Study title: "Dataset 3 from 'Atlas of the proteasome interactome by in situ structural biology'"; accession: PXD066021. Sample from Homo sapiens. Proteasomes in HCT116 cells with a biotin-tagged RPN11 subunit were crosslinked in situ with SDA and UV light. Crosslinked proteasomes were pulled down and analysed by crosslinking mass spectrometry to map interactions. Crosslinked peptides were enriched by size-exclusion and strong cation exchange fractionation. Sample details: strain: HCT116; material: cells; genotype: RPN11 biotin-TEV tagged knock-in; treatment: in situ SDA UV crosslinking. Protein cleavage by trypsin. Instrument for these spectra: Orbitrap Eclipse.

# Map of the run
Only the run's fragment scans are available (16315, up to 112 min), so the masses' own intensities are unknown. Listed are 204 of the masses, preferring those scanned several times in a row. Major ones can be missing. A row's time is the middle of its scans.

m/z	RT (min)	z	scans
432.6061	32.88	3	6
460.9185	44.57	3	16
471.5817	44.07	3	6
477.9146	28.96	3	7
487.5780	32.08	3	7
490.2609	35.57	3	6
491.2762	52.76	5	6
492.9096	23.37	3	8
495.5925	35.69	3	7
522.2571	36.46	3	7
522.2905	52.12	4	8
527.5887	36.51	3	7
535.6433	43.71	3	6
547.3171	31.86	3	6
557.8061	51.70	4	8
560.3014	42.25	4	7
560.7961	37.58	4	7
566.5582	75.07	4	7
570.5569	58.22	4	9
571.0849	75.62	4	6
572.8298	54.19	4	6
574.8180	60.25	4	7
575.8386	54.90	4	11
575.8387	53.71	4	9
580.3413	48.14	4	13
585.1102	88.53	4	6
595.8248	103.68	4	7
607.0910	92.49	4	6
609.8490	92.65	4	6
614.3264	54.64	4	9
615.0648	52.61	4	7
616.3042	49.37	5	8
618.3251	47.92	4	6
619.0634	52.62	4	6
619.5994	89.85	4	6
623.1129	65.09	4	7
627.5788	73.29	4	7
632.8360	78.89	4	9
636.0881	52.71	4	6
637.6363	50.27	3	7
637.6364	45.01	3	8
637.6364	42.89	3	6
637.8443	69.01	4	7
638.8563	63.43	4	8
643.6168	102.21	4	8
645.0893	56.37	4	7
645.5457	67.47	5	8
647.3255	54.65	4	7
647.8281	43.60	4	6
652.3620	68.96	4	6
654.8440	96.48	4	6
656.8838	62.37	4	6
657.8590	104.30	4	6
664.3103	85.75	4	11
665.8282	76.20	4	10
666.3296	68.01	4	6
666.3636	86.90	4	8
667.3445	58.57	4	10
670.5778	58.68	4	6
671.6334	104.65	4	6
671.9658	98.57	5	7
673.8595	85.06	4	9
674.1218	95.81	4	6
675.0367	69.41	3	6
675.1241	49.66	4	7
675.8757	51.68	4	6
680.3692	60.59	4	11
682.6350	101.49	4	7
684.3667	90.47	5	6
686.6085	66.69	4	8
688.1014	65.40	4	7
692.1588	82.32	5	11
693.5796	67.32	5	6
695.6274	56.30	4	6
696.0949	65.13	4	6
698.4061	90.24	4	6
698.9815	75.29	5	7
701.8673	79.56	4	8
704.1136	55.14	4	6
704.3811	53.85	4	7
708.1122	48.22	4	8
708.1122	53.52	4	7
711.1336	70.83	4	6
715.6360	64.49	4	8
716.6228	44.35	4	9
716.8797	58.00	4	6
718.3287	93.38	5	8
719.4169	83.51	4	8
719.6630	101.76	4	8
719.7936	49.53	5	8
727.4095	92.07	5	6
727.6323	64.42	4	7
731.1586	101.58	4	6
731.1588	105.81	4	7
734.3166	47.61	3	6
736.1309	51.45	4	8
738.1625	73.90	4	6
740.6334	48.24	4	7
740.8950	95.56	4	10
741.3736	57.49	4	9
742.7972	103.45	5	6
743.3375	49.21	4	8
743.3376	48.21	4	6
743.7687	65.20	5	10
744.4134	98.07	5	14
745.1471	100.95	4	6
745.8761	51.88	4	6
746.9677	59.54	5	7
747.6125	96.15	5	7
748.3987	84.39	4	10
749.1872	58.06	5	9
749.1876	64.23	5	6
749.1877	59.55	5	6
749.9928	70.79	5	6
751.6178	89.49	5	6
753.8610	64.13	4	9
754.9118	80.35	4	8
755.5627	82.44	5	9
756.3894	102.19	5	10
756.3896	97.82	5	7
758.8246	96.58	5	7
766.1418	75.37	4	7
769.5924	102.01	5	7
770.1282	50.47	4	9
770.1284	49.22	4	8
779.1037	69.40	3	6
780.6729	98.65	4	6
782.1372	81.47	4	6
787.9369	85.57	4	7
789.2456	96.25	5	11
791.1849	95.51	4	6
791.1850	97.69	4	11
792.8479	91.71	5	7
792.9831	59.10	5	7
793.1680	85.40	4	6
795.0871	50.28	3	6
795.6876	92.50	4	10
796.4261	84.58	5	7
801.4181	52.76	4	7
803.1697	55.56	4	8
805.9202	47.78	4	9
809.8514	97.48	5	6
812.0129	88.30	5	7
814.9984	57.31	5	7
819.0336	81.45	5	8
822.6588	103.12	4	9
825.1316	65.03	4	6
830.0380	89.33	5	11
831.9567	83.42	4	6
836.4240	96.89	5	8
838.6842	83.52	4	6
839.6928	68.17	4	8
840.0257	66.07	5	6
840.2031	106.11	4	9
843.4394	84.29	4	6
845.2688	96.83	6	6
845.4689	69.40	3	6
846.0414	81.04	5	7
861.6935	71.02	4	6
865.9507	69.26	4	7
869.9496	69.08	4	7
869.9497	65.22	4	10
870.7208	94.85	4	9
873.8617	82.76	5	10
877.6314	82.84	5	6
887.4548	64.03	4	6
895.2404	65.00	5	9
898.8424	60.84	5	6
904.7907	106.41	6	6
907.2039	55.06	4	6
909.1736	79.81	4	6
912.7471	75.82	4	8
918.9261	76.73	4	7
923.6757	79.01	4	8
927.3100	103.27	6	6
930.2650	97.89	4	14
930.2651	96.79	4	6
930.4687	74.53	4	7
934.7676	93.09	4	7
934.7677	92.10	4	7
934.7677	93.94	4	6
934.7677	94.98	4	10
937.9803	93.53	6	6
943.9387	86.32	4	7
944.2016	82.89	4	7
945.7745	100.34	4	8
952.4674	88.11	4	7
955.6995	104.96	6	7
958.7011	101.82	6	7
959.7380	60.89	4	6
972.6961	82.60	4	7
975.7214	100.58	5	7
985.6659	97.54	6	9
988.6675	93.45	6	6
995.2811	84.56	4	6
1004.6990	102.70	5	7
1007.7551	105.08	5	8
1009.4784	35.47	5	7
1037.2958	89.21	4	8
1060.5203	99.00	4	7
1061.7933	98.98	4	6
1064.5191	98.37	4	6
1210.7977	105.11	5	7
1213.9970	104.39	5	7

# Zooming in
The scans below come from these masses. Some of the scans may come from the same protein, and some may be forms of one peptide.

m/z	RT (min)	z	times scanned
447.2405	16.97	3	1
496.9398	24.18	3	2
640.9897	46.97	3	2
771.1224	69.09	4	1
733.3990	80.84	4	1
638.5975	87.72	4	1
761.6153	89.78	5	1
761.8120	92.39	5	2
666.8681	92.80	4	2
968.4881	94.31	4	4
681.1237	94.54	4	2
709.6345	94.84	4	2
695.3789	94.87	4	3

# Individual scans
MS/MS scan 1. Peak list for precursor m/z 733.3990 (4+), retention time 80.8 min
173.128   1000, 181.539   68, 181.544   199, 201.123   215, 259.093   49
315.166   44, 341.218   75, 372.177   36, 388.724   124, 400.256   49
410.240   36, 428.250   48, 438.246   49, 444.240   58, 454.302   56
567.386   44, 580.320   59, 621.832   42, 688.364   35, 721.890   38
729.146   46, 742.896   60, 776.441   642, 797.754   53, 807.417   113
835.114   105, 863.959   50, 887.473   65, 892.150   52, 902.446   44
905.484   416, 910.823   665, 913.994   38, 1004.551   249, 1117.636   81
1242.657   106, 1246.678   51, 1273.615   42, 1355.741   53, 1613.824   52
Likeliest peptide: SIGGIIILKDTSEDIEELVEPVAAHGPK
Chance of being right: 90%
Peak annotations: 438.246 is y4 | 580.320 is y6 | 776.441 is y8 | 388.724 is y8^2 | 905.484 is y9 | 1004.551 is y10 | 1117.636 is y11 | 1246.678 is y12 | 688.364 is y13^2 | 835.114 is y23^3 | 910.823 is y26^3 | 201.123 is b2 | 315.166 is b4 | 428.250 is b5 | 721.890 is b14^2 | 887.473 is y9-18 | 444.240 is y9-18^2 | 410.240 is b5-18 | 173.128 is a2 | 400.256 is a5 | 729.146 is parent-17^4 | 259.093 is internal EE | 341.218 is internal IGGI | 372.177 is internal IEE

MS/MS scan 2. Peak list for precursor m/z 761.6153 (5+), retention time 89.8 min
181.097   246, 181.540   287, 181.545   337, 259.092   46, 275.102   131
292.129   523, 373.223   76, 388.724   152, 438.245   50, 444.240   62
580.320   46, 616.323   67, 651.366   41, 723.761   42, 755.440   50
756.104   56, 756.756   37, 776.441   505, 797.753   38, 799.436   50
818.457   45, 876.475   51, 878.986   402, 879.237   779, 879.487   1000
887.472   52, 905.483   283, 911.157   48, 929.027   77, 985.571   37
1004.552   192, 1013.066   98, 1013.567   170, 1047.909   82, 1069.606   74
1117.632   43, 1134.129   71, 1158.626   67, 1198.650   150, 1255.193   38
Compared with scan 1, the neutral mass is about 873.47 Da heavier. Recurring here: that scan's y4, y6, y8, y8^2, y9, y10 and y11. Moved by the same mass, divided by the ion's charge: scan 1's b14^2 to 1158.626 (b21^2 here).
Likeliest peptide: YQPFKPLSIGGIIILKDTSEDIEELVEPVAAHGPK
Chance of being right: 90%
Peak annotations: 438.245 is y4 | 580.320 is y6 | 776.441 is y8 | 388.724 is y8^2 | 905.483 is y9 | 1004.552 is y10 | 1117.632 is y11 | 292.129 is b2 | 651.366 is b12^2 | 1158.626 is b21^2 | 887.472 is y9-18 | 444.240 is y9-18^2 | 275.102 is b2-17 | 755.440 is b14-18^2 | 373.223 is internal PFK

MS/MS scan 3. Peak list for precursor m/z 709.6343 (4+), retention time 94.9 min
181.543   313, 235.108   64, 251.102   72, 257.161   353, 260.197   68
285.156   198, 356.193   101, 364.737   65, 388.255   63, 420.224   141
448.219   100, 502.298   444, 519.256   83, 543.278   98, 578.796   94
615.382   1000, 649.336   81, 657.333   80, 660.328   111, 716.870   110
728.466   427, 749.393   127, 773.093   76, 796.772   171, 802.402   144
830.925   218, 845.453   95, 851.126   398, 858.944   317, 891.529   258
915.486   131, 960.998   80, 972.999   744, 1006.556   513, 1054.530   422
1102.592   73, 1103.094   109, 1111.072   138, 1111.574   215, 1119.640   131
Likeliest peptide: GGGLYALGLIHANHGGDIIDYLLNQLK
Chance of being right: 99%
Peak annotations: 260.197 is y2 | 388.255 is y3 | 502.298 is y4 | 615.382 is y5 | 728.466 is y6 | 364.737 is y6^2 | 891.529 is y7 | 1006.556 is y8 | 1119.640 is y9 | 960.998 is y17^2 | 1102.592 is y20^2 | 773.093 is y21^3 | 796.772 is y22^3 | 851.126 is y23^3 | 285.156 is b4 | 448.219 is b5 | 519.256 is b6 | 802.402 is b17^2 | 858.944 is b18^2 | 915.486 is b19^2 | 972.999 is b20^2 | 1054.530 is b21^2 | 1111.072 is b22^2 | 257.161 is a4 | 420.224 is a5 | 235.108 is internal YA | 356.193 is internal LNQ | 1103.094 is y20^2+i | 1111.574 is b22^2+i

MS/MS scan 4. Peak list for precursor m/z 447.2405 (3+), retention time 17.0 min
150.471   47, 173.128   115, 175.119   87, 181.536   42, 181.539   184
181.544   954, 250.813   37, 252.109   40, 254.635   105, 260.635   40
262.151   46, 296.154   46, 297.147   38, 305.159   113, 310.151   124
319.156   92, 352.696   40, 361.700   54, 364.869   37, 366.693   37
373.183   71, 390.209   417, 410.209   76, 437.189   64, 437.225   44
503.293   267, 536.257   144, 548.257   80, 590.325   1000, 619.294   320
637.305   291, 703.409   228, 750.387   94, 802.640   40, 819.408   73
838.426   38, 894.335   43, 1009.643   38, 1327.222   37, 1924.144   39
Likeliest peptide: AGGHNVTISLQSR
Chance of being right: 99%
Peak annotations: 175.119 is y1 | 262.151 is y2 | 390.209 is y3 | 503.293 is y4 | 590.325 is y5 | 703.409 is y6 | 437.189 is b5 | 536.257 is b6 | 637.305 is b7 | 319.156 is b7^2 | 750.387 is b8 | 373.183 is y3-17 | 619.294 is b7-18 | 310.151 is b7-18^2 | 366.693 is b8-18^2 | 819.408 is b9-18 | 410.209 is b9-18^2 | 252.109 is internal HN

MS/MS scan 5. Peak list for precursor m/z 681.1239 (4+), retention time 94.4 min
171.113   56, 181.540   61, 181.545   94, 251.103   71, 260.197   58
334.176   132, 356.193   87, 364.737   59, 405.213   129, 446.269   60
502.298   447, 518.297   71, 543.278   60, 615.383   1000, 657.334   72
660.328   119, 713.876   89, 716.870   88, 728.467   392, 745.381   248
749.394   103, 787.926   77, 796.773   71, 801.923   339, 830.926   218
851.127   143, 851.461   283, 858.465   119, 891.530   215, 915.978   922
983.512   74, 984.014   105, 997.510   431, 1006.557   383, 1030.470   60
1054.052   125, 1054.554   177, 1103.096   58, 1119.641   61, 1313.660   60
Against scan 3, this peptide measures about 114.04 Da lighter. Recurring here: that scan's y5, y6, y6^2, y7, y8, y9, y22^3 and y23^3. Moved by the same mass, divided by the ion's charge: that scan's b4 to 171.113 (b2 here), b5 to 334.176 (b3 here), b6 to 405.213 (b4 here), b17^2 to 745.381 (b15^2 here), b18^2 to 801.923 (b16^2 here).
Likeliest peptide: GLYALGLIHANHGGDIIDYLLNQLK
Chance of being right: 99%
Peak annotations: 260.197 is y2 | 502.298 is y4 | 615.383 is y5 | 728.467 is y6 | 364.737 is y6^2 | 891.530 is y7 | 446.269 is y7^2 | 1006.557 is y8 | 1119.641 is y9 | 796.773 is y22^3 | 851.127 is y23^3 | 171.113 is b2 | 334.176 is b3 | 405.213 is b4 | 518.297 is b5 | 745.381 is b15^2 | 801.923 is b16^2 | 858.465 is b17^2 | 915.978 is b18^2 | 997.510 is b19^2 | 1054.052 is b20^2 | 356.193 is internal LNQ | 851.461 is y23^3+i | 1054.554 is b20^2+i

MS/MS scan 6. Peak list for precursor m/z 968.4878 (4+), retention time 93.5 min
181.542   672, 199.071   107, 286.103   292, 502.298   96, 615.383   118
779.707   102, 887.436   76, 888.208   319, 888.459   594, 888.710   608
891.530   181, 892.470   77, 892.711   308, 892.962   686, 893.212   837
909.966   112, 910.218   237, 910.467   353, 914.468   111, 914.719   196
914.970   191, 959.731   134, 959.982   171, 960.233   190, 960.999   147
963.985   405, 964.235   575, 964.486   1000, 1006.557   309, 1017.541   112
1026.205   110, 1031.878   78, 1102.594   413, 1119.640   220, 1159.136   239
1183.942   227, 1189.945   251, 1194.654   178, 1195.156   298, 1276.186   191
Against scan 3, the neutral mass is about 1035.41 Da heavier. Recurring here: that scan's y4, y5, y7, y8, y9, y17^2 and y20^2.
Likeliest peptide: DTSPGSAYQEGGGLYALGLIHANHGGDIIDYLLNQLK
Chance of being right: 90%
Peak annotations: 502.298 is y4 | 615.383 is y5 | 891.530 is y7 | 1006.557 is y8 | 1119.640 is y9 | 892.470 is y16^2 | 960.999 is y17^2 | 1017.541 is y18^2 | 1102.594 is y20^2 | 1159.136 is y21^2 | 1194.654 is y22^2 | 1276.186 is y23^2 | 1189.945 is y34^3 | 892.711 is y34^4 | 914.468 is y35^4 | 199.071 is b2-18 | 286.103 is b3-18 | 963.985 is parent-18^4 | 964.235 is parent-17^4 | 892.962 is y34^4+i | 893.212 is y34^4+2i | 914.719 is y35^4+i | 914.970 is y35^4+2i | 964.486 is parent-17^4+i | 1195.156 is y22^2+i

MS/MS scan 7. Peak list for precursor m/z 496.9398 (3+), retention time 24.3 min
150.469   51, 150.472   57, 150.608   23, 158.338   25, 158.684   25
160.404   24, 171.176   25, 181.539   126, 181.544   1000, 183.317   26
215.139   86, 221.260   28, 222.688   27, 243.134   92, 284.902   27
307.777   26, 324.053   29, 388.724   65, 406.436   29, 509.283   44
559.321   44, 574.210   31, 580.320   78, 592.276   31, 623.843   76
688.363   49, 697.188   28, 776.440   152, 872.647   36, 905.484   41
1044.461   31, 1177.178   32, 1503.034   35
Compared with scan 1, this peptide measures about 1441.77 Da lighter. Shared peaks include scan 1's y6, y8, y8^2, y9 and y13^2.
Likeliest peptide: IEELVEPVAAHGPK
Chance of being right: 99%
Peak annotations: 509.283 is y5 | 580.320 is y6 | 776.440 is y8 | 388.724 is y8^2 | 905.484 is y9 | 559.321 is y11^2 | 623.843 is y12^2 | 688.363 is y13^2 | 243.134 is b2 | 215.139 is a2

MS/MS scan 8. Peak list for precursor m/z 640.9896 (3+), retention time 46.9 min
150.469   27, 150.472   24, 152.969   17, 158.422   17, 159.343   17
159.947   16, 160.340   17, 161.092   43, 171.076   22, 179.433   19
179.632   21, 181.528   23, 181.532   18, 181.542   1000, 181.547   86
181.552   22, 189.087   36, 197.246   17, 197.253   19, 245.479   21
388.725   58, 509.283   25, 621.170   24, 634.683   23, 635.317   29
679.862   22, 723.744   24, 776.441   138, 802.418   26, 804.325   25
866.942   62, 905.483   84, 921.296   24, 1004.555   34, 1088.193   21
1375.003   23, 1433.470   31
Relative to scan 7, the neutral mass is about 432.15 Da heavier. Shared peaks include that scan's y5, y8, y8^2 and y9.
Likeliest peptide: TSEDIEELVEPVAAHGPK
Chance of being right: 90%
Peak annotations: 509.283 is y5 | 776.441 is y8 | 388.725 is y8^2 | 905.483 is y9 | 1004.555 is y10 | 802.418 is y15^2 | 866.942 is y16^2 | 189.087 is b2 | 804.325 is b7 | 171.076 is b2-18 | 161.092 is a2 | 635.317 is parent-17^3

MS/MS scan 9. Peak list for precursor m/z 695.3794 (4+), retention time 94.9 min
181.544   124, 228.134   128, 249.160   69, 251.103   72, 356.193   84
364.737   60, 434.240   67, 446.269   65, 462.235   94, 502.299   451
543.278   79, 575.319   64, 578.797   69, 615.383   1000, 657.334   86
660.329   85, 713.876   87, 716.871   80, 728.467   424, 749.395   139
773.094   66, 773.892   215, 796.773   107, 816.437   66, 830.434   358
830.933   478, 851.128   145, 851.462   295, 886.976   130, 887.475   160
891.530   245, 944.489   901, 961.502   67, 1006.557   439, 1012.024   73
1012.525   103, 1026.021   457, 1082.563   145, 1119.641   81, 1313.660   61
Against scan 3, this peptide measures about 57.02 Da lighter. Shared peaks include that scan's y6, y6^2, y7, y8, y9, y21^3, y22^3 and y23^3. Shifted by that mass, divided by the ion's charge: that scan's b4 to 228.134 (b3 here), b6 to 462.235 (b5 here), b17^2 to 773.892 (b16^2 here), b18^2 to 830.434 (b17^2 here), b19^2 to 886.976 (b18^2 here).
Likeliest peptide: GGLYALGLIHANHGGDIIDYLLNQLK
Chance of being right: 90%
Peak annotations: 502.299 is y4 | 615.383 is y5 | 728.467 is y6 | 364.737 is y6^2 | 891.530 is y7 | 446.269 is y7^2 | 1006.557 is y8 | 1119.641 is y9 | 773.094 is y21^3 | 796.773 is y22^3 | 851.128 is y23^3 | 228.134 is b3 | 462.235 is b5 | 575.319 is b6 | 773.892 is b16^2 | 830.434 is b17^2 | 886.976 is b18^2 | 944.489 is b19^2 | 1026.021 is b20^2 | 1082.563 is b21^2 | 434.240 is a5 | 356.193 is internal LNQ | 830.933 is b17^2+i | 851.462 is y23^3+i | 887.475 is b18^2+i

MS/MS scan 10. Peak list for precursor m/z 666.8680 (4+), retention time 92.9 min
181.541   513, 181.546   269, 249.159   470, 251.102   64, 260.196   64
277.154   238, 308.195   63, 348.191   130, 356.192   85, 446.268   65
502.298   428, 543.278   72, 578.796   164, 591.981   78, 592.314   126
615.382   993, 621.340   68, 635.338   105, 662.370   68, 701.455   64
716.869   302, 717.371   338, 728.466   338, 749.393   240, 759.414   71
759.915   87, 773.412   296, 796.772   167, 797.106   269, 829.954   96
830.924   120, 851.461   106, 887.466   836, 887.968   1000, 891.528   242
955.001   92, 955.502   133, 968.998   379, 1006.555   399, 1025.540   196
Relative to scan 5, this peptide measures about 57.02 Da lighter. Recurring here: scan 5's y2, y4, y5, y6, y7, y7^2, y8 and y22^3. Shifted by that mass, divided by the ion's charge: that scan's b3 to 277.154 (b2 here), b4 to 348.191 (b3 here), b15^2 to 716.869 (b14^2 here), b16^2 to 773.412 (b15^2 here), b17^2 to 829.954 (b16^2 here).
Likeliest peptide: LYALGLIHANHGGDIIDYLLNQLK
Chance of being right: 90%
Peak annotations: 260.196 is y2 | 502.298 is y4 | 615.382 is y5 | 308.195 is y5^2 | 728.466 is y6 | 891.528 is y7 | 446.268 is y7^2 | 1006.555 is y8 | 796.772 is y22^3 | 277.154 is b2 | 348.191 is b3 | 716.869 is b14^2 | 773.412 is b15^2 | 829.954 is b16^2 | 887.466 is b17^2 | 591.981 is b17^3 | 968.998 is b18^2 | 1025.540 is b19^2 | 249.159 is a2 | 662.370 is parent-18^4 | 356.192 is internal LNQ | 592.314 is b17^3+i | 717.371 is b14^2+i | 797.106 is y22^3+i | 887.968 is b17^2+i

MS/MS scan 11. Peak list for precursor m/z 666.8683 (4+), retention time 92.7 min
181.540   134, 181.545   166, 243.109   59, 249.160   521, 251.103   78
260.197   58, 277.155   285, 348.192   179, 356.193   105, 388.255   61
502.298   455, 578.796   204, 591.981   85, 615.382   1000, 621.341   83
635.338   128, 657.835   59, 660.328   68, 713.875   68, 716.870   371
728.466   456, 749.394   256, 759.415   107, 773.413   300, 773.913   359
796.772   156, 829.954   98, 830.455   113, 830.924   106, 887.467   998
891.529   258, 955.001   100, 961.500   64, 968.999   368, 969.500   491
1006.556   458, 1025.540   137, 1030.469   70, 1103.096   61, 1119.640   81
The same precursor as scan 10 and at about the same time. The peaks in common include that scan's b19^2, y2, y4, y5, y6, y7, y8 and y22^3.
Likeliest peptide: LYALGLIHANHGGDIIDYLLNQLK
Chance of being right: 90%
Peak annotations: 260.197 is y2 | 388.255 is y3 | 502.298 is y4 | 615.382 is y5 | 728.466 is y6 | 891.529 is y7 | 1006.556 is y8 | 1119.640 is y9 | 796.772 is y22^3 | 277.155 is b2 | 348.192 is b3 | 716.870 is b14^2 | 773.413 is b15^2 | 829.954 is b16^2 | 887.467 is b17^2 | 591.981 is b17^3 | 968.999 is b18^2 | 1025.540 is b19^2 | 249.160 is a2 | 243.109 is internal NQ | 356.193 is internal LNQ | 773.913 is b15^2+i | 830.455 is b16^2+i | 969.500 is b18^2+i

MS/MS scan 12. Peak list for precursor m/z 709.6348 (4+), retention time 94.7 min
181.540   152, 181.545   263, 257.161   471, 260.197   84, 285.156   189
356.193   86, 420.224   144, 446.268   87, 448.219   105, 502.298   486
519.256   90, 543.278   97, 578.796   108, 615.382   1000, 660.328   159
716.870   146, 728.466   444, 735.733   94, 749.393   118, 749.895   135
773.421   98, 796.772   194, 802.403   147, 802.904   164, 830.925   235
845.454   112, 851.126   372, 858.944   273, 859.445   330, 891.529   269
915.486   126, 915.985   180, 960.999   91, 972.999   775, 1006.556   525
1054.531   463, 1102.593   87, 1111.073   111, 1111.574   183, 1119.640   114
The same precursor as scan 3 and at about the same time. Recurring here: that scan's y6, y7, y8, y9, y17^2, y20^2, y22^3 and y23^3.
Likeliest peptide: GGGLYALGLIHANHGGDIIDYLLNQLK
Chance of being right: 99%
Peak annotations: 260.197 is y2 | 502.298 is y4 | 615.382 is y5 | 728.466 is y6 | 891.529 is y7 | 446.268 is y7^2 | 1006.556 is y8 | 1119.640 is y9 | 960.999 is y17^2 | 1102.593 is y20^2 | 796.772 is y22^3 | 851.126 is y23^3 | 285.156 is b4 | 448.219 is b5 | 519.256 is b6 | 802.403 is b17^2 | 858.944 is b18^2 | 915.486 is b19^2 | 972.999 is b20^2 | 1054.531 is b21^2 | 1111.073 is b22^2 | 859.445 is b25^3 | 257.161 is a4 | 420.224 is a5 | 356.193 is internal LNQ | 802.904 is b17^2+i | 915.985 is b19^2+i | 1111.574 is b22^2+i

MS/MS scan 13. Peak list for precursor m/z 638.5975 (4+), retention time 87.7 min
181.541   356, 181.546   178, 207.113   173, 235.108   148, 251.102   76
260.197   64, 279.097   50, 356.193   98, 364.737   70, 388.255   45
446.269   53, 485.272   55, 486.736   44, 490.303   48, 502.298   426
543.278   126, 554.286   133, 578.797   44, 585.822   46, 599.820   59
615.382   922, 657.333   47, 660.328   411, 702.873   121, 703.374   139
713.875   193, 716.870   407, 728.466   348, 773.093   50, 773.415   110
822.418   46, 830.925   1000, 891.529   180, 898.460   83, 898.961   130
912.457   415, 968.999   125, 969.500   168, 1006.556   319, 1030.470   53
Compared with scan 10, the neutral mass is about 113.08 Da lighter. Recurring here: scan 10's y2, y4, y5, y6, y7, y7^2 and y8. Moved by the same mass, divided by the ion's charge: scan 10's b3 to 235.108 (b2 here), b14^2 to 660.328 (b13^2 here), b15^2 to 716.870 (b14^2 here), b16^2 to 773.415 (b15^2 here), b17^2 to 830.925 (b16^2 here).
Likeliest peptide: YALGLIHANHGGDIIDYLLNQLK
Chance of being right: 90%
Peak annotations: 260.197 is y2 | 388.255 is y3 | 502.298 is y4 | 615.382 is y5 | 728.466 is y6 | 364.737 is y6^2 | 891.529 is y7 | 446.269 is y7^2 | 1006.556 is y8 | 773.093 is y21^3 | 235.108 is b2 | 660.328 is b13^2 | 716.870 is b14^2 | 773.415 is b15^2 | 830.925 is b16^2 | 554.286 is b16^3 | 912.457 is b17^2 | 968.999 is b18^2 | 485.272 is y4-17 | 822.418 is b16-17^2 | 207.113 is a2 | 251.102 is internal DY-28 | 279.097 is internal DY | 356.193 is internal LNQ | 969.500 is b18^2+i

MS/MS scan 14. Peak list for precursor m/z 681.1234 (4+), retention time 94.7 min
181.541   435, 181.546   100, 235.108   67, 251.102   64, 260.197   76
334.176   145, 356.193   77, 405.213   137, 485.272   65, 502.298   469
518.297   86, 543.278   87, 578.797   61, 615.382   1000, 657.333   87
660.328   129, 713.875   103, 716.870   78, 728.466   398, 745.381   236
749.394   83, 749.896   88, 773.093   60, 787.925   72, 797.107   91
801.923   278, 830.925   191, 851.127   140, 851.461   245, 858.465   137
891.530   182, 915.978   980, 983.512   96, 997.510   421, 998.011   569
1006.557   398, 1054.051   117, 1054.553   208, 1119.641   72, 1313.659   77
Same precursor as scan 5 and at about the same time. Shared peaks include that scan's y2, y4, y5, y6, y7, y8, y9 and y23^3.
Likeliest peptide: GLYALGLIHANHGGDIIDYLLNQLK
Chance of being right: 99%
Peak annotations: 260.197 is y2 | 502.298 is y4 | 615.382 is y5 | 728.466 is y6 | 891.530 is y7 | 1006.557 is y8 | 1119.641 is y9 | 773.093 is y21^3 | 851.127 is y23^3 | 334.176 is b3 | 405.213 is b4 | 518.297 is b5 | 745.381 is b15^2 | 801.923 is b16^2 | 858.465 is b17^2 | 915.978 is b18^2 | 997.510 is b19^2 | 1054.051 is b20^2 | 485.272 is y4-17 | 235.108 is internal YA | 356.193 is internal LNQ | 851.461 is y23^3+i | 998.011 is b19^2+i | 1054.553 is b20^2+i

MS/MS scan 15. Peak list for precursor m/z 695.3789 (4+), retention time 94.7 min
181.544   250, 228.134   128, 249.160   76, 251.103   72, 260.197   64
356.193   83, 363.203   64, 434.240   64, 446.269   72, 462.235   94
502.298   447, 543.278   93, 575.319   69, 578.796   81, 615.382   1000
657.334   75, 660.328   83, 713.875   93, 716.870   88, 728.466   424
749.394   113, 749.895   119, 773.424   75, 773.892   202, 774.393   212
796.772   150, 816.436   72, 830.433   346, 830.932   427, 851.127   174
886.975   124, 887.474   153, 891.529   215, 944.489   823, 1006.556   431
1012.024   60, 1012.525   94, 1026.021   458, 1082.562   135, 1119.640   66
The same precursor as scan 9 and at about the same time. Shared peaks include that scan's y5, y6, y7, y7^2, y8, y9, y22^3 and y23^3.
Likeliest peptide: GGLYALGLIHANHGGDIIDYLLNQLK
Chance of being right: 90%
Peak annotations: 260.197 is y2 | 502.298 is y4 | 615.382 is y5 | 728.466 is y6 | 891.529 is y7 | 446.269 is y7^2 | 1006.556 is y8 | 1119.640 is y9 | 796.772 is y22^3 | 851.127 is y23^3 | 228.134 is b3 | 462.235 is b5 | 575.319 is b6 | 773.892 is b16^2 | 830.433 is b17^2 | 886.975 is b18^2 | 944.489 is b19^2 | 1026.021 is b20^2 | 1082.562 is b21^2 | 434.240 is a5 | 356.193 is internal LNQ | 774.393 is b16^2+i | 830.932 is b17^2+i | 887.474 is b18^2+i

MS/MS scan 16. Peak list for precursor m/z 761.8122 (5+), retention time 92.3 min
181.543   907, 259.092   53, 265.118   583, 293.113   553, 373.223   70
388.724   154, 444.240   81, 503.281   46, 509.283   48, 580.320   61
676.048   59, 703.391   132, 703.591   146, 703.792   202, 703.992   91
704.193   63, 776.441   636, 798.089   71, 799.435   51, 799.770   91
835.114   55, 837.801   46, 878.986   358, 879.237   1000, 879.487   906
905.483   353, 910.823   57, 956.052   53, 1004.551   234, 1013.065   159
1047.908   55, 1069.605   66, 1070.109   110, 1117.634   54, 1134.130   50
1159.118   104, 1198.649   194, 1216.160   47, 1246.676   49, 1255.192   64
Compared with scan 2, this peptide measures about 0.98 Da heavier. The peaks in common include scan 2's y6, y8, y8^2, y9, y10 and y11. Moved by the same mass, divided by the ion's charge: that scan's b2 to 293.113, b21^2 to 1159.118.
Likeliest peptide: YQ[+0.9840]PFKPLSIGGIIILKDTSEDIEELVEPVAAHGPK
Chance of being right: 85%
Peak annotations: 509.283 is y5 | 580.320 is y6 | 776.441 is y8 | 388.724 is y8^2 | 905.483 is y9 | 1004.551 is y10 | 1117.634 is y11 | 1246.676 is y12 | 835.114 is y23^3 | 910.823 is y26^3 | 703.391 is y33^5 | 293.113 is b2 | 1159.118 is b21^2 | 444.240 is y9-18^2 | 265.118 is a2 | 373.223 is internal PFK | 703.591 is y33^5+i | 703.792 is y33^5+2i | 703.992 is y33^5+3i

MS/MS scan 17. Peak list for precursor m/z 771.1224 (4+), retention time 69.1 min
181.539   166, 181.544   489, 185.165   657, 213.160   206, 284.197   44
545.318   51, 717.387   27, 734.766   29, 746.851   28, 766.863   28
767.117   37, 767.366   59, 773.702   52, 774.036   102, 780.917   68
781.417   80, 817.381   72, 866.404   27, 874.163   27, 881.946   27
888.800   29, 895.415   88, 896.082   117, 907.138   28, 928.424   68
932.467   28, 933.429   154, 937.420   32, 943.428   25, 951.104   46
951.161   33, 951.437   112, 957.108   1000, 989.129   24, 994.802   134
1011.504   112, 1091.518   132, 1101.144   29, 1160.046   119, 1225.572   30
Likeliest peptide: VIANSFMHC[+57.0215]GTTSDQFLRDNLEWLAR
Chance of being right: 99%
Peak annotations: 545.318 is y4 | 780.917 is y12^2 | 881.946 is y14^2 | 932.467 is y15^2 | 1011.504 is y17^2 | 1091.518 is y18^2 | 1160.046 is y19^2 | 773.702 is y19^3 | 1225.572 is y20^2 | 817.381 is y20^3 | 866.404 is y21^3 | 895.415 is y22^3 | 933.429 is y23^3 | 957.108 is y24^3 | 994.802 is y25^3 | 213.160 is b2 | 284.197 is b3 | 185.165 is a2 | 766.863 is parent-17^4 | 767.117 is parent-17^4+i | 767.366 is parent-17^4+2i | 774.036 is y19^3+i | 781.417 is y12^2+i

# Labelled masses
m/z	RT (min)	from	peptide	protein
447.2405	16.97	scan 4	AGGHNVTISLQSR	PSMD1
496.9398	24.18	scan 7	IEELVEPVAAHGPK	PSMD1
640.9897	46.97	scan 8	TSEDIEELVEPVAAHGPK	PSMD1
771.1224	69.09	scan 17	VIANSFMHC[+57.0215]GTTSDQFLRDNLEWLAR	PSMD1
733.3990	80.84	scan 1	SIGGIIILKDTSEDIEELVEPVAAHGPK	PSMD1
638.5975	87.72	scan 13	YALGLIHANHGGDIIDYLLNQLK	PSMD1
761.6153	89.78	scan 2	YQPFKPLSIGGIIILKDTSEDIEELVEPVAAHGPK	PSMD1
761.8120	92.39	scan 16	YQ[+0.9840]PFKPLSIGGIIILKDTSEDIEELVEPVAAHGPK	PSMD1
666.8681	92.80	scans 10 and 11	LYALGLIHANHGGDIIDYLLNQLK	PSMD1
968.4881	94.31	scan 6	DTSPGSAYQEGGGLYALGLIHANHGGDIIDYLLNQLK	PSMD1
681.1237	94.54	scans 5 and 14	GLYALGLIHANHGGDIIDYLLNQLK	PSMD1
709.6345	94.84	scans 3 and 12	GGGLYALGLIHANHGGDIIDYLLNQLK	PSMD1
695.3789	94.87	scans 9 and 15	GGLYALGLIHANHGGDIIDYLLNQLK	PSMD1

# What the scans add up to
- Scans 1, 2, 3, 4, 5, 6, 7, 8, 9, 10, 11, 12, 13, 14, 15, 16 and 17: 12 peptides of 26S proteasome non-ATPase regulatory subunit 1 (PSMD1, Q99460). These scans cover residues 370-395, 430-466, 739-751 and 900-934 of its 953 residues.